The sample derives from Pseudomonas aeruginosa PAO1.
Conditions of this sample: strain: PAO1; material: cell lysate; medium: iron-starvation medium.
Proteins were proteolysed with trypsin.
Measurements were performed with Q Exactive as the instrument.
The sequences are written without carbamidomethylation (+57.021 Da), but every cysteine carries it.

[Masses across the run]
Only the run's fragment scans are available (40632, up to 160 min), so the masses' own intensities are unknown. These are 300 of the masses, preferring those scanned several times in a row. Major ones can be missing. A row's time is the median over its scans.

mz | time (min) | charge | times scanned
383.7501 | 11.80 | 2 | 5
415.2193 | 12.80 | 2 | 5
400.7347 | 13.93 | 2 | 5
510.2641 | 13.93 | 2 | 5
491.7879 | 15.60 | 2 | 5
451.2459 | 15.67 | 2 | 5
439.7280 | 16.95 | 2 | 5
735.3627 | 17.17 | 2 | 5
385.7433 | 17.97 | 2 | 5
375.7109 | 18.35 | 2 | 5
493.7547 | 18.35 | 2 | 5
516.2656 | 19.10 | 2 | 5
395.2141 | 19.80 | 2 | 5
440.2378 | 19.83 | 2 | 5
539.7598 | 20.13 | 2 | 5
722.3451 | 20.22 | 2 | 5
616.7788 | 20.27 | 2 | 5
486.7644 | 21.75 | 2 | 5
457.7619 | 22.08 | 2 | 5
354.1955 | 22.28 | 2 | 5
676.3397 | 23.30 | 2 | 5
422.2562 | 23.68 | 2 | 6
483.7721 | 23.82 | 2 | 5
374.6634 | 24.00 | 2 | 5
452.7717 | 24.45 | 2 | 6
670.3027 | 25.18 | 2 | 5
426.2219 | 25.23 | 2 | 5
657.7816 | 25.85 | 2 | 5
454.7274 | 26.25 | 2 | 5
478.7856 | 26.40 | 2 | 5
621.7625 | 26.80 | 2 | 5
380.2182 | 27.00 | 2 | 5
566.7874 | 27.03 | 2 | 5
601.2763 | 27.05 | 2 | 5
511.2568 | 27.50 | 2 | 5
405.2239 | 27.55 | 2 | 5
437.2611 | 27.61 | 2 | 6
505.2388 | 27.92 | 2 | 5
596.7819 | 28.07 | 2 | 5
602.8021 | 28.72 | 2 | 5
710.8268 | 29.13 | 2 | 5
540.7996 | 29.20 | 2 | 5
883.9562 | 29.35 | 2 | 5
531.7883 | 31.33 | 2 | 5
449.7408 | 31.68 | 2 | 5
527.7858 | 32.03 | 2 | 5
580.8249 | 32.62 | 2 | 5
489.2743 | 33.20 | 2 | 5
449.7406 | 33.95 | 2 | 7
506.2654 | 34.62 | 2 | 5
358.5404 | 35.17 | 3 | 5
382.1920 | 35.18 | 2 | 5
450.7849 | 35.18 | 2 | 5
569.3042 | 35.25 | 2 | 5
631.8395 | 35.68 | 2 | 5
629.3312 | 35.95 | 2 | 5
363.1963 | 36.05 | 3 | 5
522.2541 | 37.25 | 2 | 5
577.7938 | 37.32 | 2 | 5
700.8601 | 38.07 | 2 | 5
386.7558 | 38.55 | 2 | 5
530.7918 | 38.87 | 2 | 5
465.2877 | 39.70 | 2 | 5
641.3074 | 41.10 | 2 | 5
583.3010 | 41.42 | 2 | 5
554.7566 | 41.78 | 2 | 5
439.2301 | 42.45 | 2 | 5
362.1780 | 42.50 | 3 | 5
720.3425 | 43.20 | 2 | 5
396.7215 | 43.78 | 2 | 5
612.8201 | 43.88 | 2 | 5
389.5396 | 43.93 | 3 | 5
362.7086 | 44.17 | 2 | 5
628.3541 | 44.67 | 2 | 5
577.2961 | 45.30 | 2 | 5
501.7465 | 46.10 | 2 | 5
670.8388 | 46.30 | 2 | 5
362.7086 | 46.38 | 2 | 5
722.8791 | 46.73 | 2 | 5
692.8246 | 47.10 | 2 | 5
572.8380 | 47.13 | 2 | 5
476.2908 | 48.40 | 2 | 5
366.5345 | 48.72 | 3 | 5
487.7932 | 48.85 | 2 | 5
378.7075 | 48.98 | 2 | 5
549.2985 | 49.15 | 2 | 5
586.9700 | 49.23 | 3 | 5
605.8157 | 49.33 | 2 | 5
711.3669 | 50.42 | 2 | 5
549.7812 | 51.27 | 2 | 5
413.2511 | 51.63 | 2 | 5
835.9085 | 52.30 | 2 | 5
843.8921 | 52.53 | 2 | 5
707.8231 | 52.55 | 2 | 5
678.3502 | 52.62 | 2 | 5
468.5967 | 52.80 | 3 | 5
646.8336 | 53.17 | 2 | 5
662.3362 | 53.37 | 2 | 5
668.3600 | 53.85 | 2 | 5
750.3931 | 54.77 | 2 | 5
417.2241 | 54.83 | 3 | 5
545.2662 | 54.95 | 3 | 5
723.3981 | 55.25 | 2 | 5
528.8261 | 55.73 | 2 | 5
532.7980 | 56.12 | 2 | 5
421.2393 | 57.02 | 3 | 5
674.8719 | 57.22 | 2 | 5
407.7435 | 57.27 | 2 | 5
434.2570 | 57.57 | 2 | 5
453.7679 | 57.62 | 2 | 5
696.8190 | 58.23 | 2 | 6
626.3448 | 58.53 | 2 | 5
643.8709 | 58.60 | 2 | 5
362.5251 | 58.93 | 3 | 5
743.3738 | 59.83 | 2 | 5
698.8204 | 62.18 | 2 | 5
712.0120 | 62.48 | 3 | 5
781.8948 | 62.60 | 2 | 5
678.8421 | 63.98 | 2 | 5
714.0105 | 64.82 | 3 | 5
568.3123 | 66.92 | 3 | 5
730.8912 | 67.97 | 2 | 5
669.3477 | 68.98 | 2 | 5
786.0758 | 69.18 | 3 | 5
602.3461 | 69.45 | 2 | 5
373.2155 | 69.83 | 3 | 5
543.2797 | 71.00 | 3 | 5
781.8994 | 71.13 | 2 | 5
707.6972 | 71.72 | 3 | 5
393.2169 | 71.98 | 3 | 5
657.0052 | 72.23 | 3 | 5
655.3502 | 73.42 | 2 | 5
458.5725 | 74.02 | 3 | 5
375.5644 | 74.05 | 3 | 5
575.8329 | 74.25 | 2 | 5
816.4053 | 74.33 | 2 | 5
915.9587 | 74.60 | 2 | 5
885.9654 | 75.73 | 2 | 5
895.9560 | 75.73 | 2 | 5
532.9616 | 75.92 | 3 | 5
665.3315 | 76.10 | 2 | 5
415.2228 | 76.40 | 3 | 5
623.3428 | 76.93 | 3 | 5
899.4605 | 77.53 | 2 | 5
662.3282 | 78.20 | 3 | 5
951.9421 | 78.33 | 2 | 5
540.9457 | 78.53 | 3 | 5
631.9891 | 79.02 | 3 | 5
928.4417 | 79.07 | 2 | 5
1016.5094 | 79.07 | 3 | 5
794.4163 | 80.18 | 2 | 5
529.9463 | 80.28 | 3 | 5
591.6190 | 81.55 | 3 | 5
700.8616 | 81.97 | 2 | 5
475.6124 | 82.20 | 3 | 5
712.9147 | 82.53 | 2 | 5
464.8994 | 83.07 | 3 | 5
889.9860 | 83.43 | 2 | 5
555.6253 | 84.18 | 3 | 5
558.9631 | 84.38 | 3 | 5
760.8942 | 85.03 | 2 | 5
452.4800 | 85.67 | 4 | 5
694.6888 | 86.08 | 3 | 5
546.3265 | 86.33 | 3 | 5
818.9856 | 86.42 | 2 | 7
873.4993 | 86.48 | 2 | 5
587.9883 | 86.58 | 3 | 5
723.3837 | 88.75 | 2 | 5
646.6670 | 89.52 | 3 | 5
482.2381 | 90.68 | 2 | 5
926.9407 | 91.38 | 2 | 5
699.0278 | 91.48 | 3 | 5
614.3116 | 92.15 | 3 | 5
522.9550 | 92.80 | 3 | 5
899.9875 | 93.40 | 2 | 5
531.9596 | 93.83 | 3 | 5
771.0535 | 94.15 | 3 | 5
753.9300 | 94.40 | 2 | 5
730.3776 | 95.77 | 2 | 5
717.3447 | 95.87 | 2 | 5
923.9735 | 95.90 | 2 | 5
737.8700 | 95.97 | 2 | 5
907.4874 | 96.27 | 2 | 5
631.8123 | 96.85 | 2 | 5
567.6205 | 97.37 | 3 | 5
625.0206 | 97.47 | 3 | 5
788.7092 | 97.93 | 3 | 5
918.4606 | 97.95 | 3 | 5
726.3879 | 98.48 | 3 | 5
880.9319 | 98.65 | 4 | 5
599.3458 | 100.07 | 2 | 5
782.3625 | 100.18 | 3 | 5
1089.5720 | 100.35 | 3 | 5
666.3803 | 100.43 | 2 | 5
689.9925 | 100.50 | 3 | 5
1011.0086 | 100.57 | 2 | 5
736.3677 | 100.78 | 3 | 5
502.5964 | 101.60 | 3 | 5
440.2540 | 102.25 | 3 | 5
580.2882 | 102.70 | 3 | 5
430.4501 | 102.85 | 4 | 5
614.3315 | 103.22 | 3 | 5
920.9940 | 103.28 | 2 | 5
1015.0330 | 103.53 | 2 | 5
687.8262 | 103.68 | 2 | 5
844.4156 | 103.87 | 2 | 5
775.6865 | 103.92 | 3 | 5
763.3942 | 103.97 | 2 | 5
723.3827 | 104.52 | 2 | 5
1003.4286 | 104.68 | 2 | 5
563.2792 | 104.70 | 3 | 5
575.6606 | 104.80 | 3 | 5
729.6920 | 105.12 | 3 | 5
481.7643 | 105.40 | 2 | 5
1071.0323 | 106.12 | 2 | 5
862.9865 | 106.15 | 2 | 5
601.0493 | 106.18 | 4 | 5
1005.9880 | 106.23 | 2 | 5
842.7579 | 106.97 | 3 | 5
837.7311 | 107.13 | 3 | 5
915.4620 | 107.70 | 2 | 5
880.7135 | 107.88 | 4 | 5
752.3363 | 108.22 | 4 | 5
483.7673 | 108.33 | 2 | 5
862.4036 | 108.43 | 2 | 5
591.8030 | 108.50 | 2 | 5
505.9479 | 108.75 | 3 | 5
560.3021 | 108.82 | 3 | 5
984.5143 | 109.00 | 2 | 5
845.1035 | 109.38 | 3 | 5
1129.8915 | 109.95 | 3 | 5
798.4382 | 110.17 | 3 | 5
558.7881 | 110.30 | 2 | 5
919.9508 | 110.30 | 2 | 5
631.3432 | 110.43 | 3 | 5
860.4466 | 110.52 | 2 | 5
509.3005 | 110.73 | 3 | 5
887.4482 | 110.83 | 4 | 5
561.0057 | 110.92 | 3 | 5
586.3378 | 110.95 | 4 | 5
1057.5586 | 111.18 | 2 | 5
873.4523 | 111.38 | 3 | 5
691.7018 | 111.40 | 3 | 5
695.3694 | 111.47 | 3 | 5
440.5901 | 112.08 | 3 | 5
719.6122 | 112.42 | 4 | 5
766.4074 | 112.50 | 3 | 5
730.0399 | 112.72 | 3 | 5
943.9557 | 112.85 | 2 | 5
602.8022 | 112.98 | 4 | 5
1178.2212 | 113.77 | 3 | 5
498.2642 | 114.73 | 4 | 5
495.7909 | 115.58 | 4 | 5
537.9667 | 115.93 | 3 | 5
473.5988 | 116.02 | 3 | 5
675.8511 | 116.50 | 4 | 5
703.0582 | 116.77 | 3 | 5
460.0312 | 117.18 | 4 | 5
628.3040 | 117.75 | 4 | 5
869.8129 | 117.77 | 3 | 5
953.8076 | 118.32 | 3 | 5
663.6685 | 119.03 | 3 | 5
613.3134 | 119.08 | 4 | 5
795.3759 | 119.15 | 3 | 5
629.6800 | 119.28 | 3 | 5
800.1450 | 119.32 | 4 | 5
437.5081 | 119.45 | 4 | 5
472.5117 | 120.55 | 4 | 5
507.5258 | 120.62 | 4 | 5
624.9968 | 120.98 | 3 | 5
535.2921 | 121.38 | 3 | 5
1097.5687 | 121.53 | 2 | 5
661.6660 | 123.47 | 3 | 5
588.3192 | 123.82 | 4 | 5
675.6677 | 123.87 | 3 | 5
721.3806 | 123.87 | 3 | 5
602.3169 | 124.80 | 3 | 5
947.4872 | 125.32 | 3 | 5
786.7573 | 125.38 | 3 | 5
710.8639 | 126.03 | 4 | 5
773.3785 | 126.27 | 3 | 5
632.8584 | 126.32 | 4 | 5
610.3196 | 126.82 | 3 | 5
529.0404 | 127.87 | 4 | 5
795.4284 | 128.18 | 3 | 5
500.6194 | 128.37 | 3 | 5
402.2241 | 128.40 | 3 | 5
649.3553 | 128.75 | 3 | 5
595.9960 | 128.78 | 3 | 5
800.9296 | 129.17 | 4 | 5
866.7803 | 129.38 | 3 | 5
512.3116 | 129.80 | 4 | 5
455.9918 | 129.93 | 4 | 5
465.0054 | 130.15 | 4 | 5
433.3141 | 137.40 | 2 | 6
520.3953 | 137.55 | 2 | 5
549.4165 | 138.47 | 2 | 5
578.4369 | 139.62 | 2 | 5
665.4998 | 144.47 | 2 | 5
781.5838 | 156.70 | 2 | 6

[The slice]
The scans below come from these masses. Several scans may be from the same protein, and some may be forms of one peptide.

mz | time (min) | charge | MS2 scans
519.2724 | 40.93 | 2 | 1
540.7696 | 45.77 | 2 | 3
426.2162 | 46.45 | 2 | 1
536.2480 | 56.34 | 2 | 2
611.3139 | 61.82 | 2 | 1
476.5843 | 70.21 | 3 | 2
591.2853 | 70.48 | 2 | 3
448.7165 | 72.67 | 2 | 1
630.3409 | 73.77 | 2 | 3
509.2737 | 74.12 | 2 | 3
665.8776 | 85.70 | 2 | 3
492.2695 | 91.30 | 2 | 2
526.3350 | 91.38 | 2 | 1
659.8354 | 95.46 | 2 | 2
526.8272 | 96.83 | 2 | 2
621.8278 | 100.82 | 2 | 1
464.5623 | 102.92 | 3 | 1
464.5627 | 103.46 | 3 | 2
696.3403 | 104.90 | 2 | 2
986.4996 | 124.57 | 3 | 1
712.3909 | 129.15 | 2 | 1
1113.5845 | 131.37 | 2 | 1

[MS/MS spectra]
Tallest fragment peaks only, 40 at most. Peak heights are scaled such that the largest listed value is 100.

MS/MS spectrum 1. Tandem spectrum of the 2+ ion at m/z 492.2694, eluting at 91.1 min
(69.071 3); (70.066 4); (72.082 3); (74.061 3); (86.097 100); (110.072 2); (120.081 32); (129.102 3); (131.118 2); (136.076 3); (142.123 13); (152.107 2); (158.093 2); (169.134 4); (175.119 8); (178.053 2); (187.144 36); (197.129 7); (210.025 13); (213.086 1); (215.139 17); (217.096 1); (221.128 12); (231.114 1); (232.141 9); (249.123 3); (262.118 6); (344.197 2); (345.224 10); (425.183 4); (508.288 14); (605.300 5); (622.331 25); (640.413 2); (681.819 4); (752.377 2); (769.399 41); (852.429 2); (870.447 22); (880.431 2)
Ranking:
1. ITFNYLGR, probability 99%
Ion assignments: 175.119 y1; 232.141 y2; 345.224 y3; 508.288 y4; 622.331 y5; 769.399 y6; 870.447 y7; 215.139 b2; 158.093 y1-NH3; 605.300 y5-NH3; 752.377 y6-NH3; 852.429 y7-H2O; 197.129 b2-H2O; 344.197 b3-H2O; 187.144 a2; 221.128 int. TF-CO; 231.114 int. TF-H2O; 249.123 int. TF; 262.118 int. FN; 425.183 int. FNY; 74.061 immonium T; 86.097 immonium L/I; 120.081 immonium F; 136.076 immonium Y

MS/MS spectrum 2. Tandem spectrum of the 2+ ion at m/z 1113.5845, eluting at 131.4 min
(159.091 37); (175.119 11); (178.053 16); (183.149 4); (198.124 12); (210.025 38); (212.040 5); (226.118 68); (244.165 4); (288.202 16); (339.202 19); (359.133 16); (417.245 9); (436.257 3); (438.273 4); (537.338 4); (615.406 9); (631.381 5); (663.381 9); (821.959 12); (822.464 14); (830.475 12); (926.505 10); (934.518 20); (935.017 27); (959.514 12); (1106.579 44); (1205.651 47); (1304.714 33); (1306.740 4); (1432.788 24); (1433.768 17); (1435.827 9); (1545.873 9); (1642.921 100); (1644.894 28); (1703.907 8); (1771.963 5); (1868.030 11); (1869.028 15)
Ranking:
1. DGWPQPLQVVFEQATLELR, probability 99%
Ion assignments: 175.119 y1; 288.202 y2; 417.245 y3; 631.381 y5; 830.475 y7; 959.514 y8; 1106.579 y9; 1205.651 y10; 1304.714 y11; 1432.788 y12; 1545.873 y13; 1642.921 y14; 821.959 y14^2+; 1868.030 y16; 934.518 y16^2+; 359.133 b3; 198.124 int. PQ-CO; 226.118 int. PQ; 339.202 int. QPL; 436.257 int. PQPL; 438.273 int. PLQV; 537.338 int. PLQVV; 663.381 int. PQPLQV; 159.091 immonium W; 822.464 y14^2+ isotope; 935.017 y16^2+ isotope; 1869.028 y16 isotope

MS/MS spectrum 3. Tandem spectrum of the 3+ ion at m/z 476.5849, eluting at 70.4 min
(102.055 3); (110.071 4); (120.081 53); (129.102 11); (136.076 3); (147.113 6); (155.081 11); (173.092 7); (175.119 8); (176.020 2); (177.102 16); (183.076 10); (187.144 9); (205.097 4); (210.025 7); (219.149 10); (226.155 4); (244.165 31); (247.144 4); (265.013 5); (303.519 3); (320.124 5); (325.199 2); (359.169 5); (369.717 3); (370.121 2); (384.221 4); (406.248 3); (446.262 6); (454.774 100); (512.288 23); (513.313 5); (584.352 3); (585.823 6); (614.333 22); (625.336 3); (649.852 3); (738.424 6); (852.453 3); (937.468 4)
Ranking:
1. EAGFDPARAPLQR, probability 99%
Ion assignments: 175.119 y1; 513.313 y4; 584.352 y5; 406.248 y7^2+; 454.774 y8^2+; 512.288 y9^2+; 585.823 y10^2+; 614.333 y11^2+; 649.852 y12^2+; 446.262 y8-NH3^2+; 183.076 b2-H2O; 102.055 a1; 173.092 a2; 177.102 int. GF-CO; 205.097 int. GF; 320.124 int. GFD; 325.199 int. PAR; 120.081 immonium F

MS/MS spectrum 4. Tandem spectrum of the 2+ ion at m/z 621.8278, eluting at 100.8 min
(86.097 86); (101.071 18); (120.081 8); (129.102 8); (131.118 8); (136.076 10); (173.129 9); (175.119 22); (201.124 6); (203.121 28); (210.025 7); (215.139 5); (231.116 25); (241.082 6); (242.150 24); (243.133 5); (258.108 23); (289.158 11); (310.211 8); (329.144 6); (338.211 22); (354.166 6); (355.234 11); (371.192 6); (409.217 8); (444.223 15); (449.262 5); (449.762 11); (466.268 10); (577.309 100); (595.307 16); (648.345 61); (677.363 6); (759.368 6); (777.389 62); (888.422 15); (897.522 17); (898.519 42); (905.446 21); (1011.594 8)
Ranking:
1. (pyro)-QLLQEAPAAYR, probability 99%
Ion assignments: 175.119 y1; 409.217 y3; 577.309 y5; 289.158 y5^2+; 648.345 y6; 777.389 y7; 905.446 y8; 338.211 b3; 466.268 b4; 595.307 b5; 888.422 y8-NH3; 444.223 y8-H2O^2+; 310.211 a3; 242.150 int. LQ; 258.108 int. QE; 329.144 int. QEA; 355.234 int. LLQ; 371.192 int. LQE; 86.097 immonium L/I; 101.071 immonium Q; 136.076 immonium Y

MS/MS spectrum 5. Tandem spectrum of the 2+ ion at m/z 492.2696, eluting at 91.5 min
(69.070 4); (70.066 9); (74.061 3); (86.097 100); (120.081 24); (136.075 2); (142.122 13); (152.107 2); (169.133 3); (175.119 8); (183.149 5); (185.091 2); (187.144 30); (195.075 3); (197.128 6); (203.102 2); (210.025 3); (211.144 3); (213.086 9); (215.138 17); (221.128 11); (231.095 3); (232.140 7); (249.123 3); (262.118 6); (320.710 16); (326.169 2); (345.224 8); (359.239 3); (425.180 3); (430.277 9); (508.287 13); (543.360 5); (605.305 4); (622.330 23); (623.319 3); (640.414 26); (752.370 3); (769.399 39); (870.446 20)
Same precursor as scan 1 and at about the same time. Recurring here: that scan's b2, y1, y2, y3, y4, y5, y6 and y7.
Ranking:
1. ITFNYLGR, probability 99%
Ion assignments: 175.119 y1; 232.140 y2; 345.224 y3; 508.287 y4; 622.330 y5; 769.399 y6; 870.446 y7; 215.138 b2; 605.305 y5-NH3; 752.370 y6-NH3; 197.128 b2-H2O; 187.144 a2; 221.128 int. TF-CO; 249.123 int. TF; 262.118 int. FN; 425.180 int. FNY; 74.061 immonium T; 86.097 immonium L/I; 120.081 immonium F; 136.075 immonium Y

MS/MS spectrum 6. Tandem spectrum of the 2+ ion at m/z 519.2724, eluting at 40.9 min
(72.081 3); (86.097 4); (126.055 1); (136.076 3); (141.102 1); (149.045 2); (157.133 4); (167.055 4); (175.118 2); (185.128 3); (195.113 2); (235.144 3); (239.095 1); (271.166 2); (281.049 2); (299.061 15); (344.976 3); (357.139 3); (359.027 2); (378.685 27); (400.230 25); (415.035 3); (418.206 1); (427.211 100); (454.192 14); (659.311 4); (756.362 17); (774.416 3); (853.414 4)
Ranking:
1. LAPPGSDPQR, probability 99%
Ion assignments: 175.118 y1; 400.230 y3; 659.311 y6; 756.362 y7; 378.685 y7^2+; 853.414 y8; 427.211 y8^2+; 185.128 b2; 418.206 y8-H2O^2+; 157.133 a2; 195.113 int. PP; 357.139 int. PGSD; 454.192 int. PPGSD; 86.097 immonium L/I

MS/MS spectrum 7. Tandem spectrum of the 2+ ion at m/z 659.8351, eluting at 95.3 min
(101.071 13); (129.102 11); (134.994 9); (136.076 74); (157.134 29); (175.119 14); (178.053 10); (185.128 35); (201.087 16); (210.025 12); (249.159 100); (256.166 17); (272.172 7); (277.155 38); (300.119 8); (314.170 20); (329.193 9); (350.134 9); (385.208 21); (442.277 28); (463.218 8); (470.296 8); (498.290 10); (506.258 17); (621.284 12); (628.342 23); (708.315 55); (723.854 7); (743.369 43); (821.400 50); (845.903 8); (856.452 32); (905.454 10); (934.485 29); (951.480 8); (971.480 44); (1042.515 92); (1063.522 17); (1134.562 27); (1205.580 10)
Ranking:
1. LYADLDADLGPR, probability 99%
Ion assignments: 175.119 y1; 272.172 y2; 329.193 y3; 442.277 y4; 628.342 y6; 743.369 y7; 856.452 y8; 971.480 y9; 1042.515 y10; 1205.580 y11; 277.155 b2; 463.218 b4; 249.159 a2; 350.134 int. YAD; 136.076 immonium Y

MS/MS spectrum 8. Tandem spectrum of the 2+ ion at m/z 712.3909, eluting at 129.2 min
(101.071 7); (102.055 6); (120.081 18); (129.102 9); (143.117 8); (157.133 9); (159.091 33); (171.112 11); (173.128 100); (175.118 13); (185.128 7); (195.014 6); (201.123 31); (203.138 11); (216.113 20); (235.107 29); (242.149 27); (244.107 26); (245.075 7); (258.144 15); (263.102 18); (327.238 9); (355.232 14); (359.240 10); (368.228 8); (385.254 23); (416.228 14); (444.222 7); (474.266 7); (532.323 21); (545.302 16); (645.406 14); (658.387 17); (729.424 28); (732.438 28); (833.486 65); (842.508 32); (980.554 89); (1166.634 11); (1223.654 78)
Ranking:
1. TVGWFTSLFPLR, probability 99%
Ion assignments: 175.118 y1; 385.254 y3; 532.323 y4; 645.406 y5; 732.438 y6; 833.486 y7; 980.554 y8; 1166.634 y9; 1223.654 y10; 201.123 b2; 258.144 b3; 444.222 b4; 368.228 y3-NH3; 173.128 a2; 416.228 a4; 216.113 int. GW-CO; 244.107 int. GW; 120.081 immonium F; 159.091 immonium W
Probably co-isolated: DFSPDEFKNNVLALADIAR (3+), giving 263.102 b2; 359.240 y3; 474.266 y4; 545.302 y5; 658.387 y6; 729.424 y7; 842.508 y8

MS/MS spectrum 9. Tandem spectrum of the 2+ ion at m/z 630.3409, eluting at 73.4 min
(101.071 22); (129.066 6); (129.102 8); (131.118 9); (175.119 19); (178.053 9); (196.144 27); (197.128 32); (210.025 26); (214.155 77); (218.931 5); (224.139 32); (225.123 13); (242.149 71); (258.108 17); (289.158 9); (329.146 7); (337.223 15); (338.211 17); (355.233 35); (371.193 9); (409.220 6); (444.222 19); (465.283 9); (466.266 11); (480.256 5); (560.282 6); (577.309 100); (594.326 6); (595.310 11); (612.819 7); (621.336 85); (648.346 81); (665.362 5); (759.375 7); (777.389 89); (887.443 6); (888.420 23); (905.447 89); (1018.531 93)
Compared with scan 4, the neutral mass is about 17.03 Da heavier. Recurring here: scan 4's y1, y3, y5, y5^2+, y6, y7 and y8. Moved by the same mass: scan 4's b3 to 355.233.
Ranking:
1. QLLQEAPAAYR, probability 99%
Ion assignments: 175.119 y1; 409.220 y3; 480.256 y4; 577.309 y5; 289.158 y5^2+; 648.346 y6; 777.389 y7; 905.447 y8; 1018.531 y9; 242.149 b2; 355.233 b3; 560.282 y5-NH3; 759.375 y7-H2O; 887.443 y8-H2O; 888.420 y8-NH3; 444.222 y8-H2O^2+; 224.139 b2-H2O; 225.123 b2-NH3; 337.223 b3-H2O; 338.211 b3-NH3; 465.283 b4-H2O; 466.266 b4-NH3; 594.326 b5-H2O; 595.310 b5-NH3; 665.362 b6-H2O; 101.071 a1; 214.155 a2; 621.336 prec-H2O^2+; 258.108 int. QE; 329.146 int. QEA; 371.193 int. LQE

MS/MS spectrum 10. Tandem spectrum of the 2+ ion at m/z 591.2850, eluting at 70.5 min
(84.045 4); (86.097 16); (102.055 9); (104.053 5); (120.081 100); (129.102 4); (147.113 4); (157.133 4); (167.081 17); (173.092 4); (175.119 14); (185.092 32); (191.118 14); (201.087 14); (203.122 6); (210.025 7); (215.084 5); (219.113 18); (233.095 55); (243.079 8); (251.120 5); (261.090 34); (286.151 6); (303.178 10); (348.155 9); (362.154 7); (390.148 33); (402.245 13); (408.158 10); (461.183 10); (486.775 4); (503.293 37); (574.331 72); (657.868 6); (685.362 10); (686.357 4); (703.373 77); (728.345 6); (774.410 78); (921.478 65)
Ranking:
1. EMFAEATVQR, probability 99%
Ion assignments: 175.119 y1; 303.178 y2; 402.245 y3; 503.293 y4; 574.331 y5; 703.373 y6; 774.410 y7; 921.478 y8; 261.090 b2; 408.158 b3; 286.151 y2-NH3; 685.362 y6-H2O; 243.079 b2-H2O; 390.148 b3-H2O; 461.183 b4-H2O; 102.055 a1; 233.095 a2; 173.092 int. AT; 191.118 int. FA-CO; 201.087 int. AE; 219.113 int. FA; 348.155 int. FAE; 84.045 immonium E-H2O; 104.053 immonium M; 120.081 immonium F

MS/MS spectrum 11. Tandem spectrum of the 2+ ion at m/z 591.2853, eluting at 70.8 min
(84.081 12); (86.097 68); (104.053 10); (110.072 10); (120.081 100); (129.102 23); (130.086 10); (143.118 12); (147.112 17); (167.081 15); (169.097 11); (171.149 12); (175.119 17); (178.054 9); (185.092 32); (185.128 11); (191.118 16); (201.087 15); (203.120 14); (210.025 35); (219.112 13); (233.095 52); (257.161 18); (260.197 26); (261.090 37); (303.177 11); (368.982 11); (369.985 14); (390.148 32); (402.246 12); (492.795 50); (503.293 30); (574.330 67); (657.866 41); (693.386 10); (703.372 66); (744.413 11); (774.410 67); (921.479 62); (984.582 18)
Same precursor as scan 10 and at about the same time. Recurring here: that scan's y1, y2, y3, y4, y5, y6, y7 and y8.
Ranking:
1. EMFAEATVQR, probability 99%
Ion assignments: 175.119 y1; 303.177 y2; 402.246 y3; 503.293 y4; 574.330 y5; 703.372 y6; 774.410 y7; 921.479 y8; 261.090 b2; 390.148 b3-H2O; 233.095 a2; 191.118 int. FA-CO; 201.087 int. AE; 219.112 int. FA; 104.053 immonium M; 120.081 immonium F

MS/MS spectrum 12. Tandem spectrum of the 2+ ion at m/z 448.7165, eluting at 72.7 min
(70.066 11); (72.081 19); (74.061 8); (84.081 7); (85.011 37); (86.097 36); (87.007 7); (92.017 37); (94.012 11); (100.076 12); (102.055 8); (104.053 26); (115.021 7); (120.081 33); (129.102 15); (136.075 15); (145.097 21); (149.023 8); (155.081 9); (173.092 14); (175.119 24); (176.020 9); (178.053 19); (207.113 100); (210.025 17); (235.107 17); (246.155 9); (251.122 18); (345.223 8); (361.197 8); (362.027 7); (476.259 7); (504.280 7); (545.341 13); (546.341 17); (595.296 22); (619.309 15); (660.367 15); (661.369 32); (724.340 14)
Ranking:
1. ATESFWR, probability 98%
Ion assignments: 175.119 y1; 361.197 y2; 595.296 y4; 724.340 y5; 173.092 b2; 155.081 b2-H2O; 145.097 a2; 74.061 immonium T; 102.055 immonium E; 120.081 immonium F

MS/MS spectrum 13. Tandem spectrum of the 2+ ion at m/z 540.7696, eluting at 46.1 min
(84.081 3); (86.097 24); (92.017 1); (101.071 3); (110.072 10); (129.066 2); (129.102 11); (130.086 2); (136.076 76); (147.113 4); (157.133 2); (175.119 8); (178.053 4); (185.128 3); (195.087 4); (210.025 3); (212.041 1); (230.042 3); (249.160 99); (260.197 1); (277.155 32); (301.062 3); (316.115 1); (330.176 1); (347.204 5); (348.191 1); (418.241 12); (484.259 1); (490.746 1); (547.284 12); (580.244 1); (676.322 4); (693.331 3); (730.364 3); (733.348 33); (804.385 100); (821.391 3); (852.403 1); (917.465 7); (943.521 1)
Ranking:
1. YLAGEEAATR, probability 99%
Ion assignments: 175.119 y1; 347.204 y3; 418.241 y4; 547.284 y5; 676.322 y6; 733.348 y7; 804.385 y8; 917.465 y9; 277.155 b2; 348.191 b3; 249.160 a2; 101.071 int. AG-CO; 129.066 int. AG; 157.133 int. LA-CO; 185.128 int. LA; 316.115 int. GEE; 86.097 immonium L/I; 136.076 immonium Y

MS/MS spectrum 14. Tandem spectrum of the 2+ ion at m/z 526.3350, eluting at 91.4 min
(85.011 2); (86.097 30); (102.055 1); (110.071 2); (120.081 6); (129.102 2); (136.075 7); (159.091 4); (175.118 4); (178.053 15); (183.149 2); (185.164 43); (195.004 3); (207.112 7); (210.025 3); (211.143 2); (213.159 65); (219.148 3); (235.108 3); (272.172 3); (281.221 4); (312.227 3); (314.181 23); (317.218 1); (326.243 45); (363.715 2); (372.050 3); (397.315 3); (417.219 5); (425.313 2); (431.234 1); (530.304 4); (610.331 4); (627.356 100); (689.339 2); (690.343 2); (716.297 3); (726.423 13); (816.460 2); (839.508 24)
Ranking:
1. LVLVPLANGR, probability 99%
Ion assignments: 175.118 y1; 417.219 y4; 530.304 y5; 627.356 y6; 314.181 y6^2+; 726.423 y7; 363.715 y7^2+; 839.508 y8; 213.159 b2; 326.243 b3; 425.313 b4; 610.331 y6-NH3; 185.164 a2; 397.315 a4; 183.149 int. PL-CO; 211.143 int. PL; 312.227 int. VLV; 86.097 immonium L/I

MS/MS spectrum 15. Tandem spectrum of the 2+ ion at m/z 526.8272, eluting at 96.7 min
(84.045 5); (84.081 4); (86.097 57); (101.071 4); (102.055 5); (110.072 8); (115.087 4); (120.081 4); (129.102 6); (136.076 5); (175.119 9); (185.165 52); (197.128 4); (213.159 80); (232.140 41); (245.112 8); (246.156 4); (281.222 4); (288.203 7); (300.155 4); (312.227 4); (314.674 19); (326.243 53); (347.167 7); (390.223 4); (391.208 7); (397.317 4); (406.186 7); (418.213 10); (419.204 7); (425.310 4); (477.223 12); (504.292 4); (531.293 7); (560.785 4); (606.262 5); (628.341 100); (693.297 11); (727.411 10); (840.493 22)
Against scan 14, this peptide measures about 0.98 Da heavier. Recurring here: scan 14's b2, b3, b4 and y1. Shifted by that mass, divided by the ion's charge: that scan's y5 to 531.293, y6 to 628.341, y6^2+ to 314.674, y7 to 727.411, y8 to 840.493.
Ranking:
1. LVLVPLAN(deam)GR, probability 99%
Ion assignments: 175.119 y1; 232.140 y2; 347.167 y3; 531.293 y5; 628.341 y6; 314.674 y6^2+; 727.411 y7; 840.493 y8; 213.159 b2; 326.243 b3; 425.310 b4; 185.165 a2; 397.317 a4; 197.128 int. VP; 300.155 int. LAN(deam); 312.227 int. VLV; 86.097 immonium L/I

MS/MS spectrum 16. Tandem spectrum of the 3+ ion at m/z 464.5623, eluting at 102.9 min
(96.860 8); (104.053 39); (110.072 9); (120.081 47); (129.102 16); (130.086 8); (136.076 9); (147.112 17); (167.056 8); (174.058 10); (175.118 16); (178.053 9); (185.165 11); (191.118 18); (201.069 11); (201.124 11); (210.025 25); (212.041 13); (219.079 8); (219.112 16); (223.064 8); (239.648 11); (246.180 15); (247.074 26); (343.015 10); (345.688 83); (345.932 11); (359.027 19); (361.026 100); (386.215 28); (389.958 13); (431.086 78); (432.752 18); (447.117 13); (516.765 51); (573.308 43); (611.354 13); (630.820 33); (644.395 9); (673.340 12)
Ranking:
1. MDIGGLDPDRFR, probability 99%
Ion assignments: 175.118 y1; 239.648 y3^2+; 345.688 y5^2+; 516.765 y9^2+; 573.308 y10^2+; 630.820 y11^2+; 247.074 b2; 673.340 y5-NH3; 219.079 a2; 104.053 immonium M; 120.081 immonium F

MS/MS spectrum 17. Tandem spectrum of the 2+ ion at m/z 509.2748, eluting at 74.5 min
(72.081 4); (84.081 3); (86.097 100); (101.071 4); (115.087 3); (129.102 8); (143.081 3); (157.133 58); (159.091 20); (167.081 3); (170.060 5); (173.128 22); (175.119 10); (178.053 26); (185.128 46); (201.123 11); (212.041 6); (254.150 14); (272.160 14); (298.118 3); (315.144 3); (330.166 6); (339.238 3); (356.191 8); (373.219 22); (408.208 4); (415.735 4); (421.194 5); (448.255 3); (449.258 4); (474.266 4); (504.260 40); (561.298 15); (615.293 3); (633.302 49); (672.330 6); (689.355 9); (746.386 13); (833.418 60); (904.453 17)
Ranking:
1. LASLEMPTR, probability 99%
Ion assignments: 175.119 y1; 373.219 y3; 504.260 y4; 633.302 y5; 746.386 y6; 833.418 y7; 904.453 y8; 185.128 b2; 272.160 b3; 356.191 y3-NH3; 615.293 y5-H2O; 408.208 y7-H2O^2+; 254.150 b3-H2O; 157.133 a2; 173.128 int. SL-CO; 201.123 int. SL; 330.166 int. SLE; 86.097 immonium L/I

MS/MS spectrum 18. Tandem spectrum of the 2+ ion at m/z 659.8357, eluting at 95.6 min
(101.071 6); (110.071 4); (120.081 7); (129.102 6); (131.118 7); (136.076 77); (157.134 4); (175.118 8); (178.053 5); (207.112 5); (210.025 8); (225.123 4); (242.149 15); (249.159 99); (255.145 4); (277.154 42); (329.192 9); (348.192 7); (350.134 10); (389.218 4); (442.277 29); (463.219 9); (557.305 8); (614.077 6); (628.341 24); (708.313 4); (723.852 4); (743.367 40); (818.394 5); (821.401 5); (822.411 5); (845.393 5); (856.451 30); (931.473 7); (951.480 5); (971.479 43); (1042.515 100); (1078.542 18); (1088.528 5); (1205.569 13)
The same precursor as scan 7 and at about the same time. The peaks in common include scan 7's y3, y4, y6, y7, y8, y9, y10 and y11.
Ranking:
1. LYADLDADLGPR, probability 99%
Ion assignments: 175.118 y1; 329.192 y3; 442.277 y4; 557.305 y5; 628.341 y6; 743.367 y7; 856.451 y8; 971.479 y9; 1042.515 y10; 1205.569 y11; 277.154 b2; 348.192 b3; 463.219 b4; 255.145 y2-NH3; 249.159 a2; 350.134 int. YAD; 136.076 immonium Y

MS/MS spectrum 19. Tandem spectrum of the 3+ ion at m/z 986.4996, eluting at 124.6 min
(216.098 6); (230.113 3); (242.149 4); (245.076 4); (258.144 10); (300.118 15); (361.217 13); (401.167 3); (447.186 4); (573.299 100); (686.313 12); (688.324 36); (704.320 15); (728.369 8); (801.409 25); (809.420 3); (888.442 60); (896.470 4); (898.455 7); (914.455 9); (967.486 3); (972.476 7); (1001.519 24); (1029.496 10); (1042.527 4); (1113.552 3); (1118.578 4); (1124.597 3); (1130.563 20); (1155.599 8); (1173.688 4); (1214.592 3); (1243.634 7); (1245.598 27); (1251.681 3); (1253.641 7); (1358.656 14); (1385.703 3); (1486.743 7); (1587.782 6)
Ranking:
1. GVTPSDFPLAGLSQTQLDELSLDPDSVR, probability 99%
Ion assignments: 361.217 y3; 573.299 y5; 688.324 y6; 801.409 y7; 888.442 y8; 1001.519 y9; 1130.563 y10; 1245.598 y11; 1358.656 y12; 1486.743 y13; 1587.782 y14; 258.144 b3; 704.320 b7; 914.455 b9; 1042.527 b11; 1155.599 b12; 230.113 y4-NH3^2+; 1113.552 y10-NH3; 1118.578 y21-H2O^2+; 686.313 b7-H2O; 967.486 b10-H2O; 216.098 int. SQ; 242.149 int. QL; 245.076 int. DE; 300.118 int. PSD; 401.167 int. TPSD; 447.186 int. PSDF

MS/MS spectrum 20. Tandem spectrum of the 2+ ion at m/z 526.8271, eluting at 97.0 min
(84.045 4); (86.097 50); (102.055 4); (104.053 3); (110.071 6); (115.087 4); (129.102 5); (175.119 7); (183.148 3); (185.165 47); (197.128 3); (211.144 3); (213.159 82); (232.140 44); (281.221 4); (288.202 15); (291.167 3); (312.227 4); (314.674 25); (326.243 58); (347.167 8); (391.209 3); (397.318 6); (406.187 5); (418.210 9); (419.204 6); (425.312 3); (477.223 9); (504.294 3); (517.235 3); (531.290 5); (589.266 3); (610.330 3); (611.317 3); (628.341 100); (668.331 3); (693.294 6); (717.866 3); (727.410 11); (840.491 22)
Same precursor as scan 15 and at about the same time. Shared peaks include that scan's y1, y2, y3, y5, y6, y6^2+, y7 and y8.
Ranking:
1. LVLVPLAN(deam)GR, probability 99%
Ion assignments: 175.119 y1; 232.140 y2; 347.167 y3; 531.290 y5; 628.341 y6; 314.674 y6^2+; 727.410 y7; 840.491 y8; 213.159 b2; 326.243 b3; 425.312 b4; 611.317 y6-NH3; 185.165 a2; 397.318 a4; 183.148 int. PL-CO; 197.128 int. VP; 211.144 int. PL; 312.227 int. VLV; 86.097 immonium L/I

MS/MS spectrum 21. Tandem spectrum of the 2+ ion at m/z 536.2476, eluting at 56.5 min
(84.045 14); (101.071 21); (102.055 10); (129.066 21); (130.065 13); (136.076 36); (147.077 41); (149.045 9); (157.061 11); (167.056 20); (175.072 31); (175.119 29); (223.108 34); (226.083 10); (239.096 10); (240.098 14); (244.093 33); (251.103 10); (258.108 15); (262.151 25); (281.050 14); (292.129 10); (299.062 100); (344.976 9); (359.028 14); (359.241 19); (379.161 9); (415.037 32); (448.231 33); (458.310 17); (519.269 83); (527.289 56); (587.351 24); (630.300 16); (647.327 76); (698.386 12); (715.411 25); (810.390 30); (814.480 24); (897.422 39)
Ranking:
1. SSSYQAWSR, probability 99%
Ion assignments: 175.119 y1; 262.151 y2; 448.231 y3; 519.269 y4; 647.327 y5; 810.390 y6; 897.422 y7; 175.072 b2; 630.300 y5-NH3; 157.061 b2-H2O; 244.093 b3-H2O; 147.077 a2; 223.108 int. SY-CO; 251.103 int. SY; 292.129 int. YQ; 379.161 int. SYQ; 84.045 immonium Q-NH3; 101.071 immonium Q; 136.076 immonium Y

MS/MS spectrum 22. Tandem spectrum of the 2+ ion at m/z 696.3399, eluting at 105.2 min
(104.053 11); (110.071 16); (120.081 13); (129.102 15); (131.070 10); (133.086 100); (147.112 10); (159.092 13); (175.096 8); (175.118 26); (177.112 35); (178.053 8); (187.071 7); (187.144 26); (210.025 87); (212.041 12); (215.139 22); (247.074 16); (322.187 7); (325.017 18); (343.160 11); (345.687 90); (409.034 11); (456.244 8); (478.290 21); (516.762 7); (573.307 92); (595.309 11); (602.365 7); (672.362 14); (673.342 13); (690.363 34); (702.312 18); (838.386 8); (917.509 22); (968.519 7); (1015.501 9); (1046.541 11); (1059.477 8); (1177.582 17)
Same neutral mass as scan 16, at another charge, but 2 min later. Recurring here: that scan's b2, y1, y9^2+ and y10^2+.
Ranking:
1. MDIGGLDPDRFR, probability 99%
Ion assignments: 175.118 y1; 322.187 y2; 478.290 y3; 690.363 y5; 516.762 y9^2+; 573.307 y10^2+; 247.074 b2; 702.312 b7; 672.362 y5-H2O; 673.342 y5-NH3; 1015.501 y9-NH3; 343.160 int. DIGG; 104.053 immonium M; 120.081 immonium F

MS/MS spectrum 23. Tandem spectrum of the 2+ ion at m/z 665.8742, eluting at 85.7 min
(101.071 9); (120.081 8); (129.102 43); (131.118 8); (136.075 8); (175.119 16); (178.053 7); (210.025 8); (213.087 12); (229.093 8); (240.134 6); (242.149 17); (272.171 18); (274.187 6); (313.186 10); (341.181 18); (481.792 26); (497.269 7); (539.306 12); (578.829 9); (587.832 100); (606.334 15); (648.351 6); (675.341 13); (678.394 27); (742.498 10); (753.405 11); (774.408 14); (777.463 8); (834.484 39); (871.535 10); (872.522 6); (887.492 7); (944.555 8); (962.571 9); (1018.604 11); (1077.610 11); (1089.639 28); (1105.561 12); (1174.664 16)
Ranking:
1. GVPDKGVGYGLLR, probability 90%
Ion assignments: 175.119 y1; 678.394 y6; 777.463 y7; 834.484 y8; 962.571 y9; 481.792 y9^2+; 1077.610 y10; 539.306 y10^2+; 1174.664 y11; 587.832 y11^2+; 497.269 b5; 578.829 b12^2+; 129.102 a2; 213.087 int. PD; 341.181 int. PDK; 136.075 immonium Y

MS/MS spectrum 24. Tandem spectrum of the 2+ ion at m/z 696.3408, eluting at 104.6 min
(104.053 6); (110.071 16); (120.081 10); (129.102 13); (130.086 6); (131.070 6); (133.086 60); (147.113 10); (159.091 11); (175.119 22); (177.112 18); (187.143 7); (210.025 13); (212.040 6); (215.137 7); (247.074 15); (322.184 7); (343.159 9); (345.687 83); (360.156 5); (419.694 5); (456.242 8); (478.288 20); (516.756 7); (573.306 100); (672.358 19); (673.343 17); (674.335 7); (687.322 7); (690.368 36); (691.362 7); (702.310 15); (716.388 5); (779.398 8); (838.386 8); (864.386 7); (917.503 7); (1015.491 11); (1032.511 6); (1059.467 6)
Same precursor as scan 22. Shared peaks include that scan's b2, b7, y1, y2, y3, y5, y9^2+ and y10^2+.
Ranking:
1. MDIGGLDPDRFR, probability 99%
Ion assignments: 175.119 y1; 322.184 y2; 478.288 y3; 690.368 y5; 1032.511 y9; 516.756 y9^2+; 573.306 y10^2+; 247.074 b2; 360.156 b3; 702.310 b7; 672.358 y5-H2O; 673.343 y5-NH3; 1015.491 y9-NH3; 343.159 int. DIGG; 104.053 immonium M; 120.081 immonium F

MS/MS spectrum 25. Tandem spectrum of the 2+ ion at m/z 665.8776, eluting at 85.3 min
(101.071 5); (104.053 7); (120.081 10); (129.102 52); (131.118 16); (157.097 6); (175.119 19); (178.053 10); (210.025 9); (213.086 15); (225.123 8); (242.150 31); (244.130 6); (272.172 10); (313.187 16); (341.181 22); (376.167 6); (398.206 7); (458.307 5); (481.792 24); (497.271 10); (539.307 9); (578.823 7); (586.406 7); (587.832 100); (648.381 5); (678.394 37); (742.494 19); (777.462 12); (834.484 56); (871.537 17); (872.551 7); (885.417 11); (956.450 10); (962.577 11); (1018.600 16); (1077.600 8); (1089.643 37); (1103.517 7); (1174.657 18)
The same precursor as scan 23 and at about the same time. Recurring here: scan 23's y7, y8, y9, y9^2+, y10, y10^2+, y11 and y11^2+.
Ranking:
1. GVPDKGVGYGLLR, probability 99%
Ion assignments: 175.119 y1; 458.307 y4; 678.394 y6; 777.462 y7; 834.484 y8; 962.577 y9; 481.792 y9^2+; 1077.600 y10; 539.307 y10^2+; 1174.657 y11; 587.832 y11^2+; 157.097 b2; 497.271 b5; 578.823 b12^2+; 129.102 a2; 213.086 int. PD; 244.130 int. DK; 341.181 int. PDK; 398.206 int. PDKG

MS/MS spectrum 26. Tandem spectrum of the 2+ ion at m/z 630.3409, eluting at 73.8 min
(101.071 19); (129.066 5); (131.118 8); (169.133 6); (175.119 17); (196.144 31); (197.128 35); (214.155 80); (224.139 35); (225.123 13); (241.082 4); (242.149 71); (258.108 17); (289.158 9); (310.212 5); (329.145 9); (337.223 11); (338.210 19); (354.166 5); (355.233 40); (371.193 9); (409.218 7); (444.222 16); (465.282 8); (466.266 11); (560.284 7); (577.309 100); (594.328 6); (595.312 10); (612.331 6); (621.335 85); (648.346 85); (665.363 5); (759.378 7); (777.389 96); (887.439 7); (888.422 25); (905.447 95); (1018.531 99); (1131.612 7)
The same precursor as scan 9 and at about the same time. Recurring here: that scan's y1, y3, y5, y5^2+, y6, y7, y8 and y9.
Ranking:
1. QLLQEAPAAYR, probability 99%
Ion assignments: 175.119 y1; 409.218 y3; 577.309 y5; 289.158 y5^2+; 648.346 y6; 777.389 y7; 905.447 y8; 1018.531 y9; 1131.612 y10; 242.149 b2; 355.233 b3; 612.331 b5; 560.284 y5-NH3; 759.378 y7-H2O; 887.439 y8-H2O; 888.422 y8-NH3; 444.222 y8-H2O^2+; 224.139 b2-H2O; 225.123 b2-NH3; 337.223 b3-H2O; 338.210 b3-NH3; 465.282 b4-H2O; 466.266 b4-NH3; 594.328 b5-H2O; 595.312 b5-NH3; 665.363 b6-H2O; 101.071 a1; 214.155 a2; 621.335 prec-H2O^2+; 258.108 int. QE; 329.145 int. QEA; 371.193 int. LQE

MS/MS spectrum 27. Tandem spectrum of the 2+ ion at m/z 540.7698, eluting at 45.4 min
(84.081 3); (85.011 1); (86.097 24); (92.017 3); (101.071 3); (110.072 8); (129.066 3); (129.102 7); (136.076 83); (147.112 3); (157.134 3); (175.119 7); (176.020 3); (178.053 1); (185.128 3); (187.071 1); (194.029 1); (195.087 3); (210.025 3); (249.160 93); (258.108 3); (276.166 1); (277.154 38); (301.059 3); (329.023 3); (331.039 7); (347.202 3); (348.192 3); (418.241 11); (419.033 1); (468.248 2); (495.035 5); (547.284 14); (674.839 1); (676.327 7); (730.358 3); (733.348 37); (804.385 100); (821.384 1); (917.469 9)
Same precursor as scan 13. Shared peaks include scan 13's y1, y3, y4, y5, y6, y7, y8 and y9.
Ranking:
1. YLAGEEAATR, probability 99%
Ion assignments: 175.119 y1; 276.166 y2; 347.202 y3; 418.241 y4; 547.284 y5; 676.327 y6; 733.348 y7; 804.385 y8; 917.469 y9; 277.154 b2; 348.192 b3; 249.160 a2; 101.071 int. AG-CO; 129.066 int. AG; 157.134 int. LA-CO; 185.128 int. LA; 187.071 int. GE; 258.108 int. AGE; 86.097 immonium L/I; 136.076 immonium Y

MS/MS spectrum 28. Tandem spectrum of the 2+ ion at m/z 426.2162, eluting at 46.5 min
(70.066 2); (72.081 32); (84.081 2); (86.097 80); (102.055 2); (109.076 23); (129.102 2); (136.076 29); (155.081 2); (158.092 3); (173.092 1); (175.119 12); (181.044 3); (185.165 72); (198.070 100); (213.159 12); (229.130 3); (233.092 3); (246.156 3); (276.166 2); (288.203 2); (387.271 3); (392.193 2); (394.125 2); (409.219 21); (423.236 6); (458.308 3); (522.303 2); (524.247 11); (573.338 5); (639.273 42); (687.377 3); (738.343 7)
Ranking:
1. LVDDYAR, probability 99%
Ion assignments: 175.119 y1; 246.156 y2; 409.219 y3; 524.247 y4; 639.273 y5; 738.343 y6; 213.159 b2; 158.092 y1-NH3; 229.130 y2-NH3; 392.193 y3-NH3; 185.165 a2; 394.125 int. DDY; 72.081 immonium V; 86.097 immonium L/I; 136.076 immonium Y

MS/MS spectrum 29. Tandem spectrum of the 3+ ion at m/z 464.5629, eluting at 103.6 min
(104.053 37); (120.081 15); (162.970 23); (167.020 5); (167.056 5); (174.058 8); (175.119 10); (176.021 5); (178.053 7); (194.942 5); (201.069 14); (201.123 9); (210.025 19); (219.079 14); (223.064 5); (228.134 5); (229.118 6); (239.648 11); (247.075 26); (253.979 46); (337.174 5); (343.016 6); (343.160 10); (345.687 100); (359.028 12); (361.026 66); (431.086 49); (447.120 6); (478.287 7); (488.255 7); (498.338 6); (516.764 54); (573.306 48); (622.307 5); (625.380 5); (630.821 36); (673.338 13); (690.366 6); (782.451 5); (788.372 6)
Same neutral mass as scan 24, in a different charge state. The peaks in common include scan 24's b2, y1, y3, y5, y9^2+ and y10^2+.
Ranking:
1. MDIGGLDPDRFR, probability 99%
Ion assignments: 175.119 y1; 478.287 y3; 239.648 y3^2+; 690.366 y5; 345.687 y5^2+; 488.255 y8^2+; 516.764 y9^2+; 573.306 y10^2+; 630.821 y11^2+; 247.075 b2; 673.338 y5-NH3; 337.174 y5-NH3^2+; 788.372 y6-NH3; 622.307 y11-NH3^2+; 219.079 a2; 201.123 int. DI-CO; 228.134 int. IGG; 229.118 int. DI; 343.160 int. DIGG; 104.053 immonium M; 120.081 immonium F

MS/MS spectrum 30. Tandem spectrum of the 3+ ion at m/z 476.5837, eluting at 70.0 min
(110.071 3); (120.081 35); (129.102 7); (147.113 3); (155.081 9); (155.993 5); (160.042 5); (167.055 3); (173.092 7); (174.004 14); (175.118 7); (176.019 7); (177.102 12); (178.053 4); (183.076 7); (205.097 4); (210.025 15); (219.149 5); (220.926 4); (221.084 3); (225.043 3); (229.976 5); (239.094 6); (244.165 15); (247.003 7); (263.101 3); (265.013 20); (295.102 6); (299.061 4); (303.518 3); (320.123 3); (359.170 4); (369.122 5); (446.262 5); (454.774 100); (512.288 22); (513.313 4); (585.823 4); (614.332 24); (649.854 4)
Same precursor as scan 3 and at about the same time. Recurring here: that scan's y1, y4, y8^2+, y9^2+, y10^2+, y11^2+ and y12^2+.
Ranking:
1. EAGFDPARAPLQR, probability 99%
Ion assignments: 175.118 y1; 513.313 y4; 454.774 y8^2+; 512.288 y9^2+; 585.823 y10^2+; 614.332 y11^2+; 649.854 y12^2+; 446.262 y8-NH3^2+; 183.076 b2-H2O; 173.092 a2; 177.102 int. GF-CO; 205.097 int. GF; 263.101 int. FD; 320.123 int. GFD; 120.081 immonium F

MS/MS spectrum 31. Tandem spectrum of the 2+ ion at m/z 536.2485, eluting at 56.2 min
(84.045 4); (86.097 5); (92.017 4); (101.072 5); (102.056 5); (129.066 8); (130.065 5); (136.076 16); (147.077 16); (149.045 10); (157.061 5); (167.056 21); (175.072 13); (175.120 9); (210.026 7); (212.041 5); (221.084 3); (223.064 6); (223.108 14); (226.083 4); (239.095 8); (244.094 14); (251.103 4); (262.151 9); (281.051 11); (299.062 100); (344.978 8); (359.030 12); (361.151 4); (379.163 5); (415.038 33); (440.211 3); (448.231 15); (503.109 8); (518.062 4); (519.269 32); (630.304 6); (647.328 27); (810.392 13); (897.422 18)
Same precursor as scan 21 and at about the same time. Shared peaks include scan 21's b2, y1, y2, y3, y4, y5, y6 and y7.
Ranking:
1. SSSYQAWSR, probability 99%
Ion assignments: 175.120 y1; 262.151 y2; 448.231 y3; 519.269 y4; 647.328 y5; 810.392 y6; 897.422 y7; 175.072 b2; 630.304 y5-NH3; 440.211 y7-H2O^2+; 157.061 b2-H2O; 244.094 b3-H2O; 147.077 a2; 361.151 int. SYQ-H2O; 379.163 int. SYQ; 84.045 immonium Q-NH3; 101.072 immonium Q; 136.076 immonium Y

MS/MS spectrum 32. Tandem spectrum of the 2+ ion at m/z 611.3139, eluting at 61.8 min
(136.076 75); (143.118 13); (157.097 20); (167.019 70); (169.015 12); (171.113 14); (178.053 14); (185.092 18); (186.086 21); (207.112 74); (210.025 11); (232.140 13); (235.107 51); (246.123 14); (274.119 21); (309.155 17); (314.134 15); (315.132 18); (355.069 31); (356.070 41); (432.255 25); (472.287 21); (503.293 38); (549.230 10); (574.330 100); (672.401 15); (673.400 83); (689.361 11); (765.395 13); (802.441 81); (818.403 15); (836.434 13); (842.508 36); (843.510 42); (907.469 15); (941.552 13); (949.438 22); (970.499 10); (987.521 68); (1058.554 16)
Ranking:
1. YAGQEVAATVGR, probability 99%
Ion assignments: 232.140 y2; 432.255 y4; 503.293 y5; 574.330 y6; 673.400 y7; 802.441 y8; 987.521 y10; 1058.554 y11; 235.107 b2; 549.230 b5; 970.499 y10-NH3; 274.119 b3-H2O; 207.112 a2; 143.118 int. VA-CO; 157.097 int. VG; 171.113 int. VA; 186.086 int. GQ; 315.132 int. GQE; 136.076 immonium Y

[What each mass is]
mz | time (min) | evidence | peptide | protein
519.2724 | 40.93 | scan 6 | LAPPGSDPQR | Probable non-ribosomal peptide synthetase (Q9I179)
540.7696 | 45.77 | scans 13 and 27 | YLAGEEAATR | Probable non-ribosomal peptide synthetase (Q9I179)
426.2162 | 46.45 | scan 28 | LVDDYAR | Probable non-ribosomal peptide synthetase (Q9I179)
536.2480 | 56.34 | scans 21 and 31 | SSSYQAWSR | Probable non-ribosomal peptide synthetase (Q9I179)
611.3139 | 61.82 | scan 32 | YAGQEVAATVGR | Probable non-ribosomal peptide synthetase (Q9I179)
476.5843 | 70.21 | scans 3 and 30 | EAGFDPARAPLQR | Probable non-ribosomal peptide synthetase (Q9I179)
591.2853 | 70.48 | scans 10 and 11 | EMFAEATVQR | Probable non-ribosomal peptide synthetase (Q9I179)
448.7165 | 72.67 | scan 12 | ATESFWR | Probable non-ribosomal peptide synthetase (Q9I179)
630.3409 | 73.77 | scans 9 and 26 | QLLQEAPAAYR | Probable non-ribosomal peptide synthetase (Q9I179)
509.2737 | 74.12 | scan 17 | LASLEMPTR | Probable non-ribosomal peptide synthetase (Q9I179)
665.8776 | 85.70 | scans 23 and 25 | GVPDKGVGYGLLR | Probable non-ribosomal peptide synthetase (Q9I179)
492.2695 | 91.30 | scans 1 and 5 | ITFNYLGR | Probable non-ribosomal peptide synthetase (Q9I179)
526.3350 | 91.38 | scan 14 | LVLVPLANGR | Probable non-ribosomal peptide synthetase (Q9I179)
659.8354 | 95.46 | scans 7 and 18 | LYADLDADLGPR | Probable non-ribosomal peptide synthetase (Q9I179)
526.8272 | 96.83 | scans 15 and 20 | LVLVPLAN(deam)GR | Probable non-ribosomal peptide synthetase (Q9I179)
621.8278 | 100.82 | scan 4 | (pyro)-QLLQEAPAAYR | Probable non-ribosomal peptide synthetase (Q9I179)
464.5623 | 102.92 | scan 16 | MDIGGLDPDRFR | Probable non-ribosomal peptide synthetase (Q9I179)
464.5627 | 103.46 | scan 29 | MDIGGLDPDRFR | Probable non-ribosomal peptide synthetase (Q9I179)
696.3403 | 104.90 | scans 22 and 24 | MDIGGLDPDRFR | Probable non-ribosomal peptide synthetase (Q9I179)
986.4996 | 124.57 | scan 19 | GVTPSDFPLAGLSQTQLDELSLDPDSVR | Probable non-ribosomal peptide synthetase (Q9I179)
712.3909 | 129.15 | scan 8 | TVGWFTSLFPLR | Probable non-ribosomal peptide synthetase (Q9I179)
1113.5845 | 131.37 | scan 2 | DGWPQPLQVVFEQATLELR | Probable non-ribosomal peptide synthetase (Q9I179)

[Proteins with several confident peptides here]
- Scans 1, 2, 3, 4, 5, 6, 7, 8, 9, 10, 11, 12, 13, 14, 15, 16, 17, 18, 19, 20, 21, 22, 23, 24, 25, 26, 27, 28, 29, 30, 31 and 32: 18 peptides of Probable non-ribosomal peptide synthetase (PA2402, Q9I179). These scans cover residues 1240-1260, 1315-1325, 1370-1381, 1401-1423, 1432-1439, 1491-1507, 1523-1550, 1580-1591, 1612-1640, 1647-1669, 1697-1708, 1723-1729 and 1732-1740 of its 5149 residues.